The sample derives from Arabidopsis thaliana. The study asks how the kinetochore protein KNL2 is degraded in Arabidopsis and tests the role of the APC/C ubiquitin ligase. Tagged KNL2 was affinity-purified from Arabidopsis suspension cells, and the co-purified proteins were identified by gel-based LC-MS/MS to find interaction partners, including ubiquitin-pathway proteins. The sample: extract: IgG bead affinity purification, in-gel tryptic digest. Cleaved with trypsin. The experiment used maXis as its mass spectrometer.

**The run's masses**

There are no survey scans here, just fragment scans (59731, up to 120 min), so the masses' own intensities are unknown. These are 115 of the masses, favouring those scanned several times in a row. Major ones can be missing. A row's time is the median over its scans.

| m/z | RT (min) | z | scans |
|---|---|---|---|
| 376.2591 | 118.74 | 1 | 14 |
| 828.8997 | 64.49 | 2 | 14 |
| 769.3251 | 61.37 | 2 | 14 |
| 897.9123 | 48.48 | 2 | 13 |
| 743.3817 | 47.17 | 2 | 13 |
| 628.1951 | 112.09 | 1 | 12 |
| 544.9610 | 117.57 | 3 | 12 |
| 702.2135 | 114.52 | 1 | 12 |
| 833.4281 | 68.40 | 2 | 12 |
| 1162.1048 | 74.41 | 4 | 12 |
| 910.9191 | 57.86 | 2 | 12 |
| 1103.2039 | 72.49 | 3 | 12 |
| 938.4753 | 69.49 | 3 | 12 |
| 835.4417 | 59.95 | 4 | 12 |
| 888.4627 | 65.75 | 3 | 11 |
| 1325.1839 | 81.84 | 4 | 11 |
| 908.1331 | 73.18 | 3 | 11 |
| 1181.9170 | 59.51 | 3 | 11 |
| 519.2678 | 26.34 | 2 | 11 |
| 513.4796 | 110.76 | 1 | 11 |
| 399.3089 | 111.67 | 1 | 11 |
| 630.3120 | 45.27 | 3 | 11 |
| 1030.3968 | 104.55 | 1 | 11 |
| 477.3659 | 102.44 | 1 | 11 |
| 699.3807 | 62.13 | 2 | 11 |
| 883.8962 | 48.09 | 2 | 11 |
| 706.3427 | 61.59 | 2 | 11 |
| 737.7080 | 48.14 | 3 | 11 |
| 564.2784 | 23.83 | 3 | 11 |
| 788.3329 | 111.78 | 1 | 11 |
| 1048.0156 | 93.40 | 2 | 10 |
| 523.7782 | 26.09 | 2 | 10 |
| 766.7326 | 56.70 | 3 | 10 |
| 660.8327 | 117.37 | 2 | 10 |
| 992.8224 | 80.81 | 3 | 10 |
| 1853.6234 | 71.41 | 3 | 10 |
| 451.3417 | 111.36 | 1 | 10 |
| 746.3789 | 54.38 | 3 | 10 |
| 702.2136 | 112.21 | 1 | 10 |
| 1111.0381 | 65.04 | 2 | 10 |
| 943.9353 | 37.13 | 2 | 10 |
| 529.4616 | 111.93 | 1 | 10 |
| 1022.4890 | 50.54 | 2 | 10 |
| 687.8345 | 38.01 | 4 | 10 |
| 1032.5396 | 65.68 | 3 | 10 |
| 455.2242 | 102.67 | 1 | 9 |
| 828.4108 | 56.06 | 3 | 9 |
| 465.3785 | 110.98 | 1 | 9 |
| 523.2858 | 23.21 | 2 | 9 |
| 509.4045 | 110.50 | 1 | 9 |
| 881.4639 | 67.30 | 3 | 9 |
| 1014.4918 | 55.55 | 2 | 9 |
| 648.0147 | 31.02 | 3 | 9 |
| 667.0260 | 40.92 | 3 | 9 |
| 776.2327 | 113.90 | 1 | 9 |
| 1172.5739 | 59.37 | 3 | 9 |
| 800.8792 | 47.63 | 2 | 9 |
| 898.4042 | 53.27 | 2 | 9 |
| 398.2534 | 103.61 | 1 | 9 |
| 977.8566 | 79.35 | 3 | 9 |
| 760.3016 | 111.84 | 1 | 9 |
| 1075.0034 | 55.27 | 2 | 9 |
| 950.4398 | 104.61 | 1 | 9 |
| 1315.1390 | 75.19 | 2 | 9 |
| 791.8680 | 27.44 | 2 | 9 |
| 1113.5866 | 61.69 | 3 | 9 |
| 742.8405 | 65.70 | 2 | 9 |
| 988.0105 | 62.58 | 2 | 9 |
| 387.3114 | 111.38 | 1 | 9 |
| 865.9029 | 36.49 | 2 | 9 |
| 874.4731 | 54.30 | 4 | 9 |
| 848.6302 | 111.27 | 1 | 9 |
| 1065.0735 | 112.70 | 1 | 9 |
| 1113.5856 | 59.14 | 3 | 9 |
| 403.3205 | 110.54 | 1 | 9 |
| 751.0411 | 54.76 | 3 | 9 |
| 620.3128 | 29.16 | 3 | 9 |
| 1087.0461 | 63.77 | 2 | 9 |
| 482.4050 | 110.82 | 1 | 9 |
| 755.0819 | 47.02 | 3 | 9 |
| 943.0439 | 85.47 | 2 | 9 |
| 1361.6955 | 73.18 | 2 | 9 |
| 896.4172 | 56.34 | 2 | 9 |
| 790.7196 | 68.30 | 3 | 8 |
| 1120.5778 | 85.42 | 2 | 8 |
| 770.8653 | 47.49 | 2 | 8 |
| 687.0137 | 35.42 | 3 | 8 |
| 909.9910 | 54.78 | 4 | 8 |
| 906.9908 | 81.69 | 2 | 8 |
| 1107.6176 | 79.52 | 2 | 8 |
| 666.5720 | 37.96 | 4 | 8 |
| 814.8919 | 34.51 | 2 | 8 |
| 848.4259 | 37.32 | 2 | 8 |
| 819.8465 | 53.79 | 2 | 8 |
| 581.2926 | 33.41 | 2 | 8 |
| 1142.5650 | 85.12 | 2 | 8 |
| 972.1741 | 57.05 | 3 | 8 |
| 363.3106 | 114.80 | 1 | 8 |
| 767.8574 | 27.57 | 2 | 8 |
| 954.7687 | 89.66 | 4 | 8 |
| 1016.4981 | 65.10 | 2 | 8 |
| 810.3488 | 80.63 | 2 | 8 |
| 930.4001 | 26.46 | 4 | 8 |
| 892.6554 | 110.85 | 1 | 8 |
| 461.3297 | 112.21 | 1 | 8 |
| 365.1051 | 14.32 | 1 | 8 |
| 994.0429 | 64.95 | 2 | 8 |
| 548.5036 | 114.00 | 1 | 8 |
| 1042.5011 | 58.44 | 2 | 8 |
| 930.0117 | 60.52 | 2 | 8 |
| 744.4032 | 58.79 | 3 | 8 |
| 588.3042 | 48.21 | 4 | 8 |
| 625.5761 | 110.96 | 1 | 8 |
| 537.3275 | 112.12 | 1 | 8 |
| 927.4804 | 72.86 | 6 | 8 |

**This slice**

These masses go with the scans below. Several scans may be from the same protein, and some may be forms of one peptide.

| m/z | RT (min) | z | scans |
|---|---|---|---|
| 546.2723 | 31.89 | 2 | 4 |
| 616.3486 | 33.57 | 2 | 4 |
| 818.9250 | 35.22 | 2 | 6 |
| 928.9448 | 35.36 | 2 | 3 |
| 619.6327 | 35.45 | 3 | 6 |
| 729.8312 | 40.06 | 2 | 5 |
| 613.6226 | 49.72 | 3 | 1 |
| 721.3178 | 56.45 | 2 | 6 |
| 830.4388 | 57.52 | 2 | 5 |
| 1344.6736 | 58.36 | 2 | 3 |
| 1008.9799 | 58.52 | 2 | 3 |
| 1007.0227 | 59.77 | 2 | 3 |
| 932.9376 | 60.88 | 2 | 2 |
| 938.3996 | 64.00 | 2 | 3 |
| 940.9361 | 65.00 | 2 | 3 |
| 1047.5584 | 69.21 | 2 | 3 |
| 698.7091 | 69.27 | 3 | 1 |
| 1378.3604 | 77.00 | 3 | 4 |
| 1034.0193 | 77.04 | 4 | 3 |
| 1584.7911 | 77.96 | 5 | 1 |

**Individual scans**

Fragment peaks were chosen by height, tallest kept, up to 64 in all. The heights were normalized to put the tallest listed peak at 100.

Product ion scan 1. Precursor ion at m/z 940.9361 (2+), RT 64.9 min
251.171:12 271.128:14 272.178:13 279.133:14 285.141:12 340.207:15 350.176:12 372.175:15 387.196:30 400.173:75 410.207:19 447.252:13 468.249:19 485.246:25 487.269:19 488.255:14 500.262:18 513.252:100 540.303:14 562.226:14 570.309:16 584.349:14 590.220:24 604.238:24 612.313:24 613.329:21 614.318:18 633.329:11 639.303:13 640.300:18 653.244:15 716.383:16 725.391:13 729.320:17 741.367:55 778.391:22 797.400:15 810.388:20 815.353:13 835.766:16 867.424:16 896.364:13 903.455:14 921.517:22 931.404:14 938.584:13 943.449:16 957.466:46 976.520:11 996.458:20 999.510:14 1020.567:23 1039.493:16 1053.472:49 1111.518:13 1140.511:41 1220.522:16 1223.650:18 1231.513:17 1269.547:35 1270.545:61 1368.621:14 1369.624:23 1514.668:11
Peak identities:
271.128 → b2
372.175 → a3
400.173 → b3
513.252 → b4
612.313 → b5
639.303 → y5
741.367 → b6
810.388 → b7-18
867.424 → y7
996.458 → y8
1053.472 → y9
1140.511 → y10
1269.547 → y11
1368.621 → y12
1369.624 → y12 isotope
Rank 1: [+42.0106]-IDELVESGEEVSEFEK (90%)
From: Patellin-1 (PATL1, Q56WK6)

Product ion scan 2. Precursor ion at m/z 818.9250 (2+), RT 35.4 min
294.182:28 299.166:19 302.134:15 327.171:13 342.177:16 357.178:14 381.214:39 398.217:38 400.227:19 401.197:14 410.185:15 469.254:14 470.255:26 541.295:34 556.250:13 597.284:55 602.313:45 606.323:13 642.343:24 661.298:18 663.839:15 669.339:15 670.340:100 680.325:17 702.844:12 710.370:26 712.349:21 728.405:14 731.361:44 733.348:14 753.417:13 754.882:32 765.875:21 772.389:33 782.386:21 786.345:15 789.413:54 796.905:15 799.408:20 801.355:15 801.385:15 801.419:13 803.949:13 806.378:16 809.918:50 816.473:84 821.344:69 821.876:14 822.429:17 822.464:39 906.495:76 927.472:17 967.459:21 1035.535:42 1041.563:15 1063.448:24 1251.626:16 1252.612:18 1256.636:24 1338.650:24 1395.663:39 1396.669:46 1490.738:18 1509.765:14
Peak identities:
294.182 → y2
357.178 → b7-18^2
381.214 → y3
470.255 → b5-17
597.284 → y5
602.313 → b6
710.370 → y6
731.361 → b7
754.882 → y14^2
809.918 → precursor-18^2
906.495 → y8
927.472 → b9
1035.535 → y9
1251.626 → y11
1256.636 → b12
1338.650 → y12
1395.663 → y13
1396.669 → y13 isotope
1490.738 → b14
Rank 1: KIGSTDEPVITDSFK (99%)
From: Patellin-1 (PATL1, Q56WK6)

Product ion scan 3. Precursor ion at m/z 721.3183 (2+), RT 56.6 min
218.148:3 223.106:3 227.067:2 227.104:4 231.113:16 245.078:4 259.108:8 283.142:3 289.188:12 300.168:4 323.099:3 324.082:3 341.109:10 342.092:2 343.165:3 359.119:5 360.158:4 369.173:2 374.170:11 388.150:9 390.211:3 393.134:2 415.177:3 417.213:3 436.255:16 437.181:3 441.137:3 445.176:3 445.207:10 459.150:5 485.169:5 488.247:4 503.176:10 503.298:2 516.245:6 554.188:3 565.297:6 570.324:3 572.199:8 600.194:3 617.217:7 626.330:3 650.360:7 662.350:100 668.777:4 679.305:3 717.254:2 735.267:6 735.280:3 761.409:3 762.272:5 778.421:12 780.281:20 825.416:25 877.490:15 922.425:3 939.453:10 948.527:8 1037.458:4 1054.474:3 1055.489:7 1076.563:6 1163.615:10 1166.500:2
Peak identities:
218.148 → y2
227.067 → int ED-18
227.104 → int PE
231.113 → a2
245.078 → int ED
259.108 → b2
289.188 → y3
341.109 → int EDN-18
359.119 → int EDN
360.158 → a3
374.170 → int PEF
388.150 → b3
436.255 → y4
445.207 → int PEFA
485.169 → b4-18
503.176 → b4
516.245 → int PEFAA
565.297 → y5
600.194 → b5-17
617.217 → b5
662.350 → y6
762.272 → b6-18
780.281 → b6
825.416 → y7
922.425 → y8-17
939.453 → y8
1037.458 → y9-17
1054.474 → y9
1166.500 → y10-17
Rank 1: [-17.0265]-QFEDNYPEFAAK (99%)
From: Patellin-1 (PATL1, Q56WK6)

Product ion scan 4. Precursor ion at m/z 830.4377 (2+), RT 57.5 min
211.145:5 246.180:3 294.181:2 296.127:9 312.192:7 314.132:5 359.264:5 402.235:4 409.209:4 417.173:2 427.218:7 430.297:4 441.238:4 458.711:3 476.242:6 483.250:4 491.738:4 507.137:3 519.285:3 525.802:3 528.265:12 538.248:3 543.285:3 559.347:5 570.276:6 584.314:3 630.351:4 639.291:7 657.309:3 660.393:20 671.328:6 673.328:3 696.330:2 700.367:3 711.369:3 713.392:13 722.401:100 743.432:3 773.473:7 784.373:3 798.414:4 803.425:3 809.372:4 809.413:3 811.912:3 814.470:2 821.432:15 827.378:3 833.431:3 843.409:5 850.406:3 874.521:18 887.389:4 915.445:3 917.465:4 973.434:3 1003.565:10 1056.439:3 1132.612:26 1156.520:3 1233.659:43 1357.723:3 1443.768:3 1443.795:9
Peak identities:
211.145 → int PL
246.180 → y2
294.181 → int TPL-18
296.127 → b3-18
312.192 → int TPL
314.132 → b3
359.264 → y3
409.209 → b4-18
427.218 → b4
430.297 → y4
528.265 → b5
559.347 → y5
570.276 → int PLTEE
639.291 → b6-18
657.309 → b6
660.393 → y6
671.328 → int PLTEET
713.392 → y13-18^2
722.401 → y13^2
773.473 → y7
821.432 → precursor-18^2
874.521 → y8
887.389 → b8
1003.565 → y9
1132.612 → y10
1233.659 → y11
1443.795 → y13
Rank 1: DTPLTEETITEAIVK (99%)
From: Patellin-1 (PATL1, Q56WK6)

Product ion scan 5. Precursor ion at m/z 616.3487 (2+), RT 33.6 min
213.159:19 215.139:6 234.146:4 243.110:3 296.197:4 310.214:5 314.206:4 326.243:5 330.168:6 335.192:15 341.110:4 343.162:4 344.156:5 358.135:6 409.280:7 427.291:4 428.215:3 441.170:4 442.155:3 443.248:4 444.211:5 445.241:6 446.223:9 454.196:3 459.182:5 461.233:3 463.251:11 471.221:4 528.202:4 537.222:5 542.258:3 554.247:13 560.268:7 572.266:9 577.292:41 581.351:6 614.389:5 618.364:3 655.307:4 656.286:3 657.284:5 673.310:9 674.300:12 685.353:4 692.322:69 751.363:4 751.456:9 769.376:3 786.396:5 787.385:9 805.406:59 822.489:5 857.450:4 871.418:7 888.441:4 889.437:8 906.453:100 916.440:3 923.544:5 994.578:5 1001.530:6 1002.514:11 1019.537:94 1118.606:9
Peak identities:
213.159 → b2
215.139 → int IT
234.146 → y2
243.110 → int NQ
296.197 → int VIT-18
314.206 → int VIT
326.243 → b3
330.168 → int TID
335.192 → y3
343.162 → int IDN
344.156 → int NQT
358.135 → int DNQ
409.280 → b4-18
427.291 → b4
443.248 → int ITID
444.211 → int TIDN
445.241 → y4-18
446.223 → y4-17
459.182 → int DNQT
463.251 → y4
471.221 → int IDNQ
560.268 → y5-17
577.292 → y5
692.322 → y6
805.406 → y7
888.441 → y8-18
906.453 → y8
1001.530 → y9-18
1002.514 → y9-17
1019.537 → y9
1118.606 → y10
Rank 1: IVITIDNQTSK (99%)
From: Patellin-1 (PATL1, Q56WK6)

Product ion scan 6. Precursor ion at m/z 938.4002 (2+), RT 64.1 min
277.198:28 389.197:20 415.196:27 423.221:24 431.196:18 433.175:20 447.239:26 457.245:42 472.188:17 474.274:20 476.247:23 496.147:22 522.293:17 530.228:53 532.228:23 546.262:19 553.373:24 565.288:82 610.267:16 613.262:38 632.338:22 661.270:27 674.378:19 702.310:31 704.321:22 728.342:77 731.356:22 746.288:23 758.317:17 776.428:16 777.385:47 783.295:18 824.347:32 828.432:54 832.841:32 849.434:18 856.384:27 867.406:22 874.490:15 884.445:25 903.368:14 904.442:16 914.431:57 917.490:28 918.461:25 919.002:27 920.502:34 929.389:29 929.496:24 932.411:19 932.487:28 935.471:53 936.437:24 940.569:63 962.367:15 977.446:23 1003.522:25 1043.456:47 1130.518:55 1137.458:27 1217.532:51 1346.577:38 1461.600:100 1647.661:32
Peak identities:
415.196 → b3
530.228 → b4
565.288 → y5
728.342 → y6
746.288 → b6
824.347 → y13^2
914.431 → y7
929.389 → precursor-18^2
962.367 → b8
1043.456 → y8
1130.518 → y9
1217.532 → y10
1346.577 → y11
1461.600 → y12
1647.661 → y13
Rank 1: DLWDESSEWYSETTK (99%)
From: O-fucosyltransferase family protein (AN1_LOCUS7477, A0A654ERU4)

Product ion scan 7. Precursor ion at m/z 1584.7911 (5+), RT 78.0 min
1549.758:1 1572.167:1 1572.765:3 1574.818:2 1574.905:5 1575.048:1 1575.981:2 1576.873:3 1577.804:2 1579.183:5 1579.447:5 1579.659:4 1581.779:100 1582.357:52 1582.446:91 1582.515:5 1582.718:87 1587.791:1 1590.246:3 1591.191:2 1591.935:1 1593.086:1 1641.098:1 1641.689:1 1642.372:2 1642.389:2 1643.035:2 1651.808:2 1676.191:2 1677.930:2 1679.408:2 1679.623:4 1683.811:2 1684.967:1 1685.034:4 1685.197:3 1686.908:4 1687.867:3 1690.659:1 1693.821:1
Peak identities: -
Rank 1: no reliable match

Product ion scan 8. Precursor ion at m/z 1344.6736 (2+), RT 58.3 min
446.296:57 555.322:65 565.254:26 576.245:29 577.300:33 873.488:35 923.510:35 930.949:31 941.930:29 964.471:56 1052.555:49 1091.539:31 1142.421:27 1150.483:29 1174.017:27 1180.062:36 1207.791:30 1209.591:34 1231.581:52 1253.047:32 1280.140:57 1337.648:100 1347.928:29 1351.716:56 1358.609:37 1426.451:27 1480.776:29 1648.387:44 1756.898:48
Peak identities:
446.296 → y4
555.322 → b6
923.510 → y9
1052.555 → y10
1337.648 → b13
1351.716 → y13
1480.776 → y14
Rank 1: VLGADVSYGAQFEPTTEGSYAVIVSK (60%)
From: Patellin-1 (PATL1, Q56WK6), if the peptide is right

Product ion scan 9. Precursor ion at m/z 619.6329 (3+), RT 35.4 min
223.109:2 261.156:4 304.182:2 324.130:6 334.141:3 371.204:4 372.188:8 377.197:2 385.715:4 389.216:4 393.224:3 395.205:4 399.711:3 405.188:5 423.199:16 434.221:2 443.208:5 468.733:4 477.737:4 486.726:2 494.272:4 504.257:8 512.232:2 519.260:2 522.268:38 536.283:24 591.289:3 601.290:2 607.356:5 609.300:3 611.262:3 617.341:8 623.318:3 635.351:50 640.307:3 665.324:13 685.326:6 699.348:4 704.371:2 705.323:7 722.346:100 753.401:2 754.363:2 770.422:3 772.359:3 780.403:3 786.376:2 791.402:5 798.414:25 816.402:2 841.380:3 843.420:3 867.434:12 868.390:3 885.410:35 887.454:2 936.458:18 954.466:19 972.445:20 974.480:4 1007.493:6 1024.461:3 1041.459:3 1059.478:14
Peak identities:
261.156 → y2
324.130 → b3
334.141 → int GEF
371.204 → y3-18
372.188 → y3-17
389.216 → y3
393.224 → int GHVV
395.205 → a4
399.711 → b7^2
405.188 → b4-18
423.199 → b4
434.221 → b8-18^2
443.208 → y7^2
477.737 → b9-18^2
486.726 → y8^2
494.272 → a5
504.257 → b5-18
519.260 → y4-17
522.268 → b5
536.283 → y4
607.356 → a6
617.341 → b6-18
635.351 → b6
665.324 → y5
705.323 → y6-17
722.346 → y6
770.422 → a7
780.403 → b7-18
798.414 → b7
867.434 → b8-18
868.390 → y7-17
885.410 → y7
954.466 → b9-18
972.445 → y8
1041.459 → y9-18
1059.478 → y9
Rank 1: EGHVVIYSSYGEFQNK (99%)
From: Patellin-1 (PATL1, Q56WK6)

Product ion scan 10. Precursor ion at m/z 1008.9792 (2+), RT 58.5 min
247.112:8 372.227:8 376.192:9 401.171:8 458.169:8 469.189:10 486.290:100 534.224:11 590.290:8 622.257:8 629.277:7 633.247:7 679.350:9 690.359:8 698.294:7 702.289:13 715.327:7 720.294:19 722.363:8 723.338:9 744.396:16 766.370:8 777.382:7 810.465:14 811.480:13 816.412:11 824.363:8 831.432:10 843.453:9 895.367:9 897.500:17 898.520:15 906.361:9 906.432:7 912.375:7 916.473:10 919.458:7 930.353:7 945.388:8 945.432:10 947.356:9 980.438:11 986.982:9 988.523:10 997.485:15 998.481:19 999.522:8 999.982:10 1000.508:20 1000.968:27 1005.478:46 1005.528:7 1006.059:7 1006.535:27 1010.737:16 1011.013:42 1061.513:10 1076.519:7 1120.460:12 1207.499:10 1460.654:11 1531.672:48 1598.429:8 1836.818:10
Peak identities:
486.290 → y4
534.224 → b5
702.289 → b6-18
720.294 → b6
810.465 → y7
897.500 → y8
906.361 → b8
999.982 → precursor-18^2
1120.460 → b10
1207.499 → b11
1531.672 → b14
Rank 1: SPSFDWGEDVSPNIPLEK (90%)
From: Isoamylase 2, chloroplastic (ISA2, Q8L735)

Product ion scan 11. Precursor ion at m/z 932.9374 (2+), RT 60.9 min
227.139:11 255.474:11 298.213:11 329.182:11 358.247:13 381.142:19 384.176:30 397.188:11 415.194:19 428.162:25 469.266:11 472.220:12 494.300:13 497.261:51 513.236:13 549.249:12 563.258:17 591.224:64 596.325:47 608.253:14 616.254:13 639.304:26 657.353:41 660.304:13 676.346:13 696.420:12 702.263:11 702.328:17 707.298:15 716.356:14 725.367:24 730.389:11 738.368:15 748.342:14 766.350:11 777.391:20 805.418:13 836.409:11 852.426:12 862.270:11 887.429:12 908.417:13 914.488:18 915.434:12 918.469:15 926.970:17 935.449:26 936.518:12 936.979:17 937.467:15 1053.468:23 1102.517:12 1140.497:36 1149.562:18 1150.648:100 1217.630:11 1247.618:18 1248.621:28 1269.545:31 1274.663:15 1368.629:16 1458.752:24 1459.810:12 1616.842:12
Peak identities:
227.139 → a2
384.176 → b3
469.266 → a4
497.261 → b4
596.325 → b5
639.304 → y5
725.367 → b6
738.368 → y6
1053.468 → y9
1140.497 → y10
1269.545 → y11
1368.629 → y12
Rank 1: [+26.0157]-IDELVESGEEVSEFEK (40%)
From: Patellin-1 (PATL1, Q56WK6), if the peptide is right

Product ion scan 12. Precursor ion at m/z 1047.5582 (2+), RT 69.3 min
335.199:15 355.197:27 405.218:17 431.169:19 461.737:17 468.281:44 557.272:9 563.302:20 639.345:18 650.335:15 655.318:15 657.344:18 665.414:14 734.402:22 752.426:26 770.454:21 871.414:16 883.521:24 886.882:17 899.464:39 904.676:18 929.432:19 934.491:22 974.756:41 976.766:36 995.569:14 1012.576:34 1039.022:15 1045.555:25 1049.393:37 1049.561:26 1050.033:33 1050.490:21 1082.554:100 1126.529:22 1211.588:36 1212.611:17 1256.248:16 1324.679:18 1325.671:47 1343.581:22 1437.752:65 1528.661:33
Peak identities:
355.197 → b4-18
639.345 → b7-18
657.344 → b7
752.426 → b8-18
770.454 → b8
883.521 → b9
1012.576 → b10
1082.554 → y9
1211.588 → y10
1324.679 → y11
1437.752 → y12
Rank 1: TLGTNAVLLEPIFSFSEQK (60%)
From: Isoamylase 2, chloroplastic (ISA2, Q8L735), if the peptide is right

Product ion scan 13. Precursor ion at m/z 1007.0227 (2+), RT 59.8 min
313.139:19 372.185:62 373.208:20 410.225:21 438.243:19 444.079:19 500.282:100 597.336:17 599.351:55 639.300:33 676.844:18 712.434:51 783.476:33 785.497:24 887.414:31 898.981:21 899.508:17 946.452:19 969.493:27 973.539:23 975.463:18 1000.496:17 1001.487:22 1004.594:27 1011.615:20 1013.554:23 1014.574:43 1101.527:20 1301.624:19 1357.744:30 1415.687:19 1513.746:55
Against scan 4, this peptide measures about 353.17 Da heavier. Shifted by that mass, divided by the ion's charge: that scan's y2 to 599.351 (y6 here), y3 to 712.434 (y7 here), y4 to 783.476 (y8 here), y6 to 1013.554 (y10 here), y13^2 to 898.981 (y17^2 here).
Peak identities:
372.185 → y4
500.282 → y5
599.351 → y6
639.300 → b6-18
712.434 → y7
783.476 → y8
887.414 → b8
898.981 → y17^2
1000.496 → b9
1013.554 → y10
1101.527 → b10
1301.624 → b12
1513.746 → b14
Rank 1: DTPLTEETITEAIVKPAAN (99%)
From: Patellin-1 (PATL1, Q56WK6)

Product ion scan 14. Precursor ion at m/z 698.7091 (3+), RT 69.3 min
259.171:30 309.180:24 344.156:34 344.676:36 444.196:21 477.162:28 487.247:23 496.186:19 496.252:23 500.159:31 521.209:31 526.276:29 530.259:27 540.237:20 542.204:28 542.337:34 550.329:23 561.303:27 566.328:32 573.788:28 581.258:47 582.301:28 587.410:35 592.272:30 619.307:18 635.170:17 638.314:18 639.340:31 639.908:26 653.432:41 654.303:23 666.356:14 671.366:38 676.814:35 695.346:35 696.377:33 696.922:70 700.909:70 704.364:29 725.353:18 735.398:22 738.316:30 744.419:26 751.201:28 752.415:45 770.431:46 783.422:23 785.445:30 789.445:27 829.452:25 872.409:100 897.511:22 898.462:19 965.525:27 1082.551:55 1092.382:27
Peak identities:
487.247 → b5
638.314 → y5
639.340 → b7-18
725.353 → y6
770.431 → b8
872.409 → y7
1082.551 → y9
Rank 1: TLGTNAVLLEPIFSFSEQK (90%)
From: Isoamylase 2, chloroplastic (ISA2, Q8L735)

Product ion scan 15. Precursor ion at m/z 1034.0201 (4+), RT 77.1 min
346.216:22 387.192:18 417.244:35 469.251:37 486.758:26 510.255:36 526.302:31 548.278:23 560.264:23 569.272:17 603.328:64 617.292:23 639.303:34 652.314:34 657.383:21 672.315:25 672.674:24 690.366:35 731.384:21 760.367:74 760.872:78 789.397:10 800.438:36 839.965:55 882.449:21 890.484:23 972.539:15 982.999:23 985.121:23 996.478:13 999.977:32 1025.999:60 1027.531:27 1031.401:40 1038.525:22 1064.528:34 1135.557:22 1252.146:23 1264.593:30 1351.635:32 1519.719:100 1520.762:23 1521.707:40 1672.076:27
Peak identities:
417.244 → y3
510.255 → b5-18
603.328 → y4
639.303 → b6-18
690.366 → y5
760.367 → y13^2
760.872 → y13^2 isotope
1064.528 → y8
1135.557 → y9
1264.593 → y10
1351.635 → y11
1519.719 → y13
Rank 1: DTPLTEETITEAIVKPAANYTIELPASEAC[+57.0215]TLSWELR (60%)
From: Patellin-1 (PATL1, Q56WK6), if the peptide is right

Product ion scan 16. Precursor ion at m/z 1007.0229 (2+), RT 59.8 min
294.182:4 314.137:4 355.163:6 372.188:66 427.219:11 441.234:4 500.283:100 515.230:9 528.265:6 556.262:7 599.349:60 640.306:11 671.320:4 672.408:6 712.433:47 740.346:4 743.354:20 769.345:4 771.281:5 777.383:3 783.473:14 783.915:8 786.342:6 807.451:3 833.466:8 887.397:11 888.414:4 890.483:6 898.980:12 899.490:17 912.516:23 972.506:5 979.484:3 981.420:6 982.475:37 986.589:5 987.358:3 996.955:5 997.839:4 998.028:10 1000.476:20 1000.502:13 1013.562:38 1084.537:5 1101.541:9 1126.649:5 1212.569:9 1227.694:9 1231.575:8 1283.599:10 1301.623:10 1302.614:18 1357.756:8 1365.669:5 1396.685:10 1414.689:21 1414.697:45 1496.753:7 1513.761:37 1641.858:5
The same precursor as scan 13 and at about the same time. The peaks in common include scan 13's b14, y4, y5, y6, y7, y8, y10 and y17^2.
Peak identities:
314.137 → b3
355.163 → y4-17
372.188 → y4
427.219 → b4
441.234 → int PLTE
500.283 → y5
528.265 → b5
599.349 → y6
712.433 → y7
783.473 → y8
786.342 → b7
887.397 → b8
890.483 → y17-17^2
898.980 → y17^2
912.516 → y9
982.475 → b9-18
998.028 → precursor-18^2
1000.476 → b9
1013.562 → y10
1101.541 → b10
1126.649 → y11
1212.569 → b11-18
1227.694 → y12
1283.599 → b12-18
1301.623 → b12
1396.685 → b13-18
1414.697 → b13
1513.761 → b14
1641.858 → b15
Rank 1: DTPLTEETITEAIVKPAAN (99%)
From: Patellin-1 (PATL1, Q56WK6)

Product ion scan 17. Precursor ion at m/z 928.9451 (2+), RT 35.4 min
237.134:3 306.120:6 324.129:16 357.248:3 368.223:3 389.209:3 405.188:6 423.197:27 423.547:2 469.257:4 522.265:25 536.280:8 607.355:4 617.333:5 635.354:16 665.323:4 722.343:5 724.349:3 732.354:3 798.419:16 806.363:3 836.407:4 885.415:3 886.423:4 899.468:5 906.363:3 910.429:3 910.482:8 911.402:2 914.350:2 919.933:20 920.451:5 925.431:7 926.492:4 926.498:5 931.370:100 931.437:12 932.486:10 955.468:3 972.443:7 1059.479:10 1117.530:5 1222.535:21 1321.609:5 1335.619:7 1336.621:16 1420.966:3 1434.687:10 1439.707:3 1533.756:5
Same neutral mass as scan 9, in a different charge state and at about the same time. Recurring here: scan 9's b7, y3, y4, y5, y6, y7, y8 and y9.
Peak identities:
237.134 → int HV
306.120 → b3-18
324.129 → b3
389.209 → y3
405.188 → b4-18
423.197 → b4
522.265 → b5
536.280 → y4
607.355 → a6
617.333 → b6-18
635.354 → b6
665.323 → y5
722.343 → y6
798.419 → b7
885.415 → y7
919.933 → precursor-18^2
972.443 → y8
1059.479 → y9
1117.530 → b10-18
1222.535 → y10
1321.609 → b12
1335.619 → y11
1434.687 → y12
1533.756 → y13
Rank 1: EGHVVIYSSYGEFQNK (99%)
From: Patellin-1 (PATL1, Q56WK6)

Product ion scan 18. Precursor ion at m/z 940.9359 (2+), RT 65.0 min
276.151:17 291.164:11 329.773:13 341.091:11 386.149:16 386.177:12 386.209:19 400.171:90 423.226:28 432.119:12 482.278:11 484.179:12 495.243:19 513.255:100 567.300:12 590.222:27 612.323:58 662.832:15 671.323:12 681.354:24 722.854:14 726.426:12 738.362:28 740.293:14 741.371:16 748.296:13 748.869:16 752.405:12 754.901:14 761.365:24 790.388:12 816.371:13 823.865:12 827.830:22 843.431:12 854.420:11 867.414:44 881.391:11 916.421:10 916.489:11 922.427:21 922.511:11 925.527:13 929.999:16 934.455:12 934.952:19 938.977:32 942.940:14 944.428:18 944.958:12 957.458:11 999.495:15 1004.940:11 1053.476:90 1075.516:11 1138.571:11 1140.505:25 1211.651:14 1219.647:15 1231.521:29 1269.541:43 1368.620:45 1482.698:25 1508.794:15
The same precursor as scan 1 and at about the same time. Recurring here: that scan's b4, b5, b6, y7, y9, y10, y11 and y12.
Peak identities:
276.151 → y2
400.171 → b3
423.226 → y3
495.243 → b4-18
513.255 → b4
612.323 → b5
738.362 → y6
741.371 → b6
867.414 → y7
1053.476 → y9
1140.505 → y10
1269.541 → y11
1368.620 → y12
Rank 1: [+42.0106]-IDELVESGEEVSEFEK (90%)
From: Patellin-1 (PATL1, Q56WK6)

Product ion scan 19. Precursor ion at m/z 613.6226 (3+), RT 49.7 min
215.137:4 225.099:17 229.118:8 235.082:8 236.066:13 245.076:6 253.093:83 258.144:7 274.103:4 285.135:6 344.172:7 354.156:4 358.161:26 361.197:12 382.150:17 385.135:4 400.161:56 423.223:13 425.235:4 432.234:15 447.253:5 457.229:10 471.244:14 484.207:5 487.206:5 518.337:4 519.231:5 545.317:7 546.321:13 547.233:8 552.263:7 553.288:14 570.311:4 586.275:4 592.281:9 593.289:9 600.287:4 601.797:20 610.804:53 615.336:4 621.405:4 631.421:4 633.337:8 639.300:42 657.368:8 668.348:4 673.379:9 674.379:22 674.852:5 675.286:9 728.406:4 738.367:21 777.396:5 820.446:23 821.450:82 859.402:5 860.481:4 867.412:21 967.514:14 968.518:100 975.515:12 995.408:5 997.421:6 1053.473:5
Relative to scan 18, this peptide measures about 42.01 Da lighter. Recurring here: that scan's y3, y6, y7 and y9. Shifted by that mass: scan 18's b3 to 358.161, b4 to 471.244, b5 to 570.311.
Peak identities:
229.118 → b2
258.144 → y2-18
358.161 → b3
423.223 → y3
471.244 → b4
552.263 → y4
570.311 → b5
639.300 → y5
738.367 → y6
867.412 → y7
1053.473 → y9
Rank 1: IDELVESGEEVSEFEK (99%)
From: Patellin-1 (PATL1, Q56WK6)

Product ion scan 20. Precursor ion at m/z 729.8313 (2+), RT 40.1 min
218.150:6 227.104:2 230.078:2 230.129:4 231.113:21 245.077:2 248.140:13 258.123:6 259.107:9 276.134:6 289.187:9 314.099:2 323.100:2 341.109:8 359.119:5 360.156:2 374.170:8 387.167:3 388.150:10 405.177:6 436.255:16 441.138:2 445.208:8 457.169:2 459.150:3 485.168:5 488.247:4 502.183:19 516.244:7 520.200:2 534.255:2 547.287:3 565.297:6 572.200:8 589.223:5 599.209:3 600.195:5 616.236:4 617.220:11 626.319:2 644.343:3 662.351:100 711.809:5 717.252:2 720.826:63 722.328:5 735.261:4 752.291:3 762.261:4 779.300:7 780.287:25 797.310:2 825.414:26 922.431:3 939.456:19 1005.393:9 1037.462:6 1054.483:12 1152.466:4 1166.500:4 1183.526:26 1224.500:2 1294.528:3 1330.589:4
Compared with scan 3, the neutral mass is about 17.03 Da heavier. The peaks in common include scan 3's y2, y3, y4, y5, y6, y7, y8 and y9. Shifted by that mass: that scan's b2 to 276.134, b3 to 405.177, b4 to 520.200, b6 to 797.310.
Peak identities:
218.150 → y2
227.104 → int PE
230.078 → int DN
245.077 → int ED
248.140 → a2
258.123 → b2-18
259.107 → b2-17
276.134 → b2
289.187 → y3
341.109 → int EDN-18
359.119 → int EDN
374.170 → int PEF
387.167 → b3-18
388.150 → b3-17
405.177 → b3
436.255 → y4
445.208 → int PEFA
516.244 → int PEFAA
520.200 → b4
547.287 → y5-18
565.297 → y5
616.236 → b5-18
617.220 → b5-17
644.343 → y6-18
662.351 → y6
720.826 → precursor-18^2
779.300 → b6-18
780.287 → b6-17
797.310 → b6
825.414 → y7
922.431 → y8-17
939.456 → y8
1005.393 → b8-18
1037.462 → y9-17
1054.483 → y9
1152.466 → b9-18
1166.500 → y10-17
1183.526 → y10
1294.528 → b11-18
1330.589 → y11
Rank 1: QFEDNYPEFAAK (99%)
From: Patellin-1 (PATL1, Q56WK6)

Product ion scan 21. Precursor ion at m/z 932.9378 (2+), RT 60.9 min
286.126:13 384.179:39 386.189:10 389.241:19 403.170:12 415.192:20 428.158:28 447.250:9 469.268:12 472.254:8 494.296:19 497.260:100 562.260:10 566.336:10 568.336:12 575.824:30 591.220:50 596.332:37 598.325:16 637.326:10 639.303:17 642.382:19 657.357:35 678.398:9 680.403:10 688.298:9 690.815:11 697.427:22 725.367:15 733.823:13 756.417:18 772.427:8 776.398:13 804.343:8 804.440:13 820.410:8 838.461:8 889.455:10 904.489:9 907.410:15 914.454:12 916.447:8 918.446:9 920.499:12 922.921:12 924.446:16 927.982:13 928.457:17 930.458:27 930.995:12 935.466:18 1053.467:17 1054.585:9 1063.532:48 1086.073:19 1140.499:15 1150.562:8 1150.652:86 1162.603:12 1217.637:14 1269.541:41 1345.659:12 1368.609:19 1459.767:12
Peak identities:
384.179 → b3
497.260 → b4
596.332 → b5
725.367 → b6
1053.467 → y9
1140.499 → y10
1269.541 → y11
1368.609 → y12
Rank 1: [+26.0157]-IDELVESGEEVSEFEK (40%)
From: Patellin-1 (PATL1, Q56WK6), if the peptide is right

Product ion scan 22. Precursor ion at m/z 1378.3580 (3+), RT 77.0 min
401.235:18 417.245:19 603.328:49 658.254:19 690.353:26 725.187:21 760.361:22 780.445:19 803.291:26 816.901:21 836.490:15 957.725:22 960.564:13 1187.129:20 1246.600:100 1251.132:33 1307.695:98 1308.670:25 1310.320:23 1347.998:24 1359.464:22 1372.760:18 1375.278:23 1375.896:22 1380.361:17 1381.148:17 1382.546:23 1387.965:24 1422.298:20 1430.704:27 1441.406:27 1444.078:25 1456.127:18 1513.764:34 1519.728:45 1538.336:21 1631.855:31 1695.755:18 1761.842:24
Peak identities:
417.245 → y3
603.328 → y4
690.353 → y5
760.361 → y13^2
816.901 → y14^2
1246.600 → y22^2
1251.132 → b23^2
1307.695 → b24^2
1513.764 → b14
1519.728 → y13
1761.842 → y15
Rank 1: DTPLTEETITEAIVKPAANYTIELPASEAC[+57.0215]TLSWELR (60%)
From: Patellin-1 (PATL1, Q56WK6), if the peptide is right

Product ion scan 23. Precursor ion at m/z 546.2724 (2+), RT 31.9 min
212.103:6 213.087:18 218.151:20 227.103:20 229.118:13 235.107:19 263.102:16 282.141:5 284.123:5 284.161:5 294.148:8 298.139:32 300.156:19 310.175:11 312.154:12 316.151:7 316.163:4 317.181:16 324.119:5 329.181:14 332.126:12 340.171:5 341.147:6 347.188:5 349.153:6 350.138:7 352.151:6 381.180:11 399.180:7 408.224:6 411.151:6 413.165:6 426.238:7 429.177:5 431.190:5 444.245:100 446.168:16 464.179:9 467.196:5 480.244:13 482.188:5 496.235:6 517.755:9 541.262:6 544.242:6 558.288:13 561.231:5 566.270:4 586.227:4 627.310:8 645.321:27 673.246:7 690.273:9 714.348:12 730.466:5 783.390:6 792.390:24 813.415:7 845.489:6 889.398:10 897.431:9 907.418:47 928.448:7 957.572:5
Peak identities:
212.103 → int NP
218.151 → y2
227.103 → int PE
229.118 → int ID
235.107 → int FS
263.102 → int DF
298.139 → int PEA
300.156 → b3
329.181 → y3-18
332.126 → int DFS-18
341.147 → int NPE
349.153 → int FSN
350.138 → int DFS
426.238 → y4-18
444.245 → y4
464.179 → int DFSN
541.262 → y5-17
558.288 → y5
627.310 → y6-18
645.321 → y6
792.390 → y7
889.398 → y8-18
907.418 → y8
Rank 1: AIDFSNPEAK (99%)
From: Patellin-1 (PATL1, Q56WK6)

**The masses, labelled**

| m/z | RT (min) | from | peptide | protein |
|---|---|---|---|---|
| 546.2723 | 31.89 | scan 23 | AIDFSNPEAK | PATL1 |
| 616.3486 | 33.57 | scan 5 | IVITIDNQTSK | PATL1 |
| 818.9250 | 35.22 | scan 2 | KIGSTDEPVITDSFK | PATL1 |
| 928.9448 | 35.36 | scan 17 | EGHVVIYSSYGEFQNK | PATL1 |
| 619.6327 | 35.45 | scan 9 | EGHVVIYSSYGEFQNK | PATL1 |
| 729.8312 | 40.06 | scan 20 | QFEDNYPEFAAK | PATL1 |
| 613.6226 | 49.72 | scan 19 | IDELVESGEEVSEFEK | PATL1 |
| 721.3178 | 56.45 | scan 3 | [-17.0265]-QFEDNYPEFAAK | PATL1 |
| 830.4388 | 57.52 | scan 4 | DTPLTEETITEAIVK | PATL1 |
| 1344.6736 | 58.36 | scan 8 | VLGADVSYGAQFEPTTEGSYAVIVSK (uncertain) | PATL1, if the peptide is right |
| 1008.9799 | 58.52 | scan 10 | SPSFDWGEDVSPNIPLEK | ISA2 |
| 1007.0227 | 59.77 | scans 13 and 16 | DTPLTEETITEAIVKPAAN | PATL1 |
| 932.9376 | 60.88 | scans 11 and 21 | [+26.0157]-IDELVESGEEVSEFEK (only a guess) | PATL1, if the peptide is right |
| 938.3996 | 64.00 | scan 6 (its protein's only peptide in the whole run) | DLWDESSEWYSETTK | O-fucosyltransferase family protein (A0A654ERU4) (rests on one peptide) |
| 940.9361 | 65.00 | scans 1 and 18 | [+42.0106]-IDELVESGEEVSEFEK | PATL1 |
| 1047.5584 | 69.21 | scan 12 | TLGTNAVLLEPIFSFSEQK (uncertain) | ISA2, if the peptide is right |
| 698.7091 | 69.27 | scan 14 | TLGTNAVLLEPIFSFSEQK | ISA2 |
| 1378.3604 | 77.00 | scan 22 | DTPLTEETITEAIVKPAANYTIELPASEAC[+57.0215]TLSWELR (uncertain) | PATL1, if the peptide is right |
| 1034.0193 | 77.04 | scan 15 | DTPLTEETITEAIVKPAANYTIELPASEAC[+57.0215]TLSWELR (uncertain) | PATL1, if the peptide is right |
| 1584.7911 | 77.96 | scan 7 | unassigned | - |

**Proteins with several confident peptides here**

- Scans 1, 2, 3, 4, 5, 9, 13, 16, 17, 18, 19, 20 and 23: 8 peptides of Patellin-1 (PATL1, Q56WK6). These scans cover residues 289-304, 314-329, 355-364, 394-405, 466-484, 531-545 and 552-562 of its 573 residues. Scans 8, 11, 15, 21 and 22 may belong here too.
- Scans 10 and 14: 2 peptides of Isoamylase 2, chloroplastic (ISA2, Q8L735). These scans cover residues 346-363 and 402-420 of its 882 residues. Scan 12 may belong here too.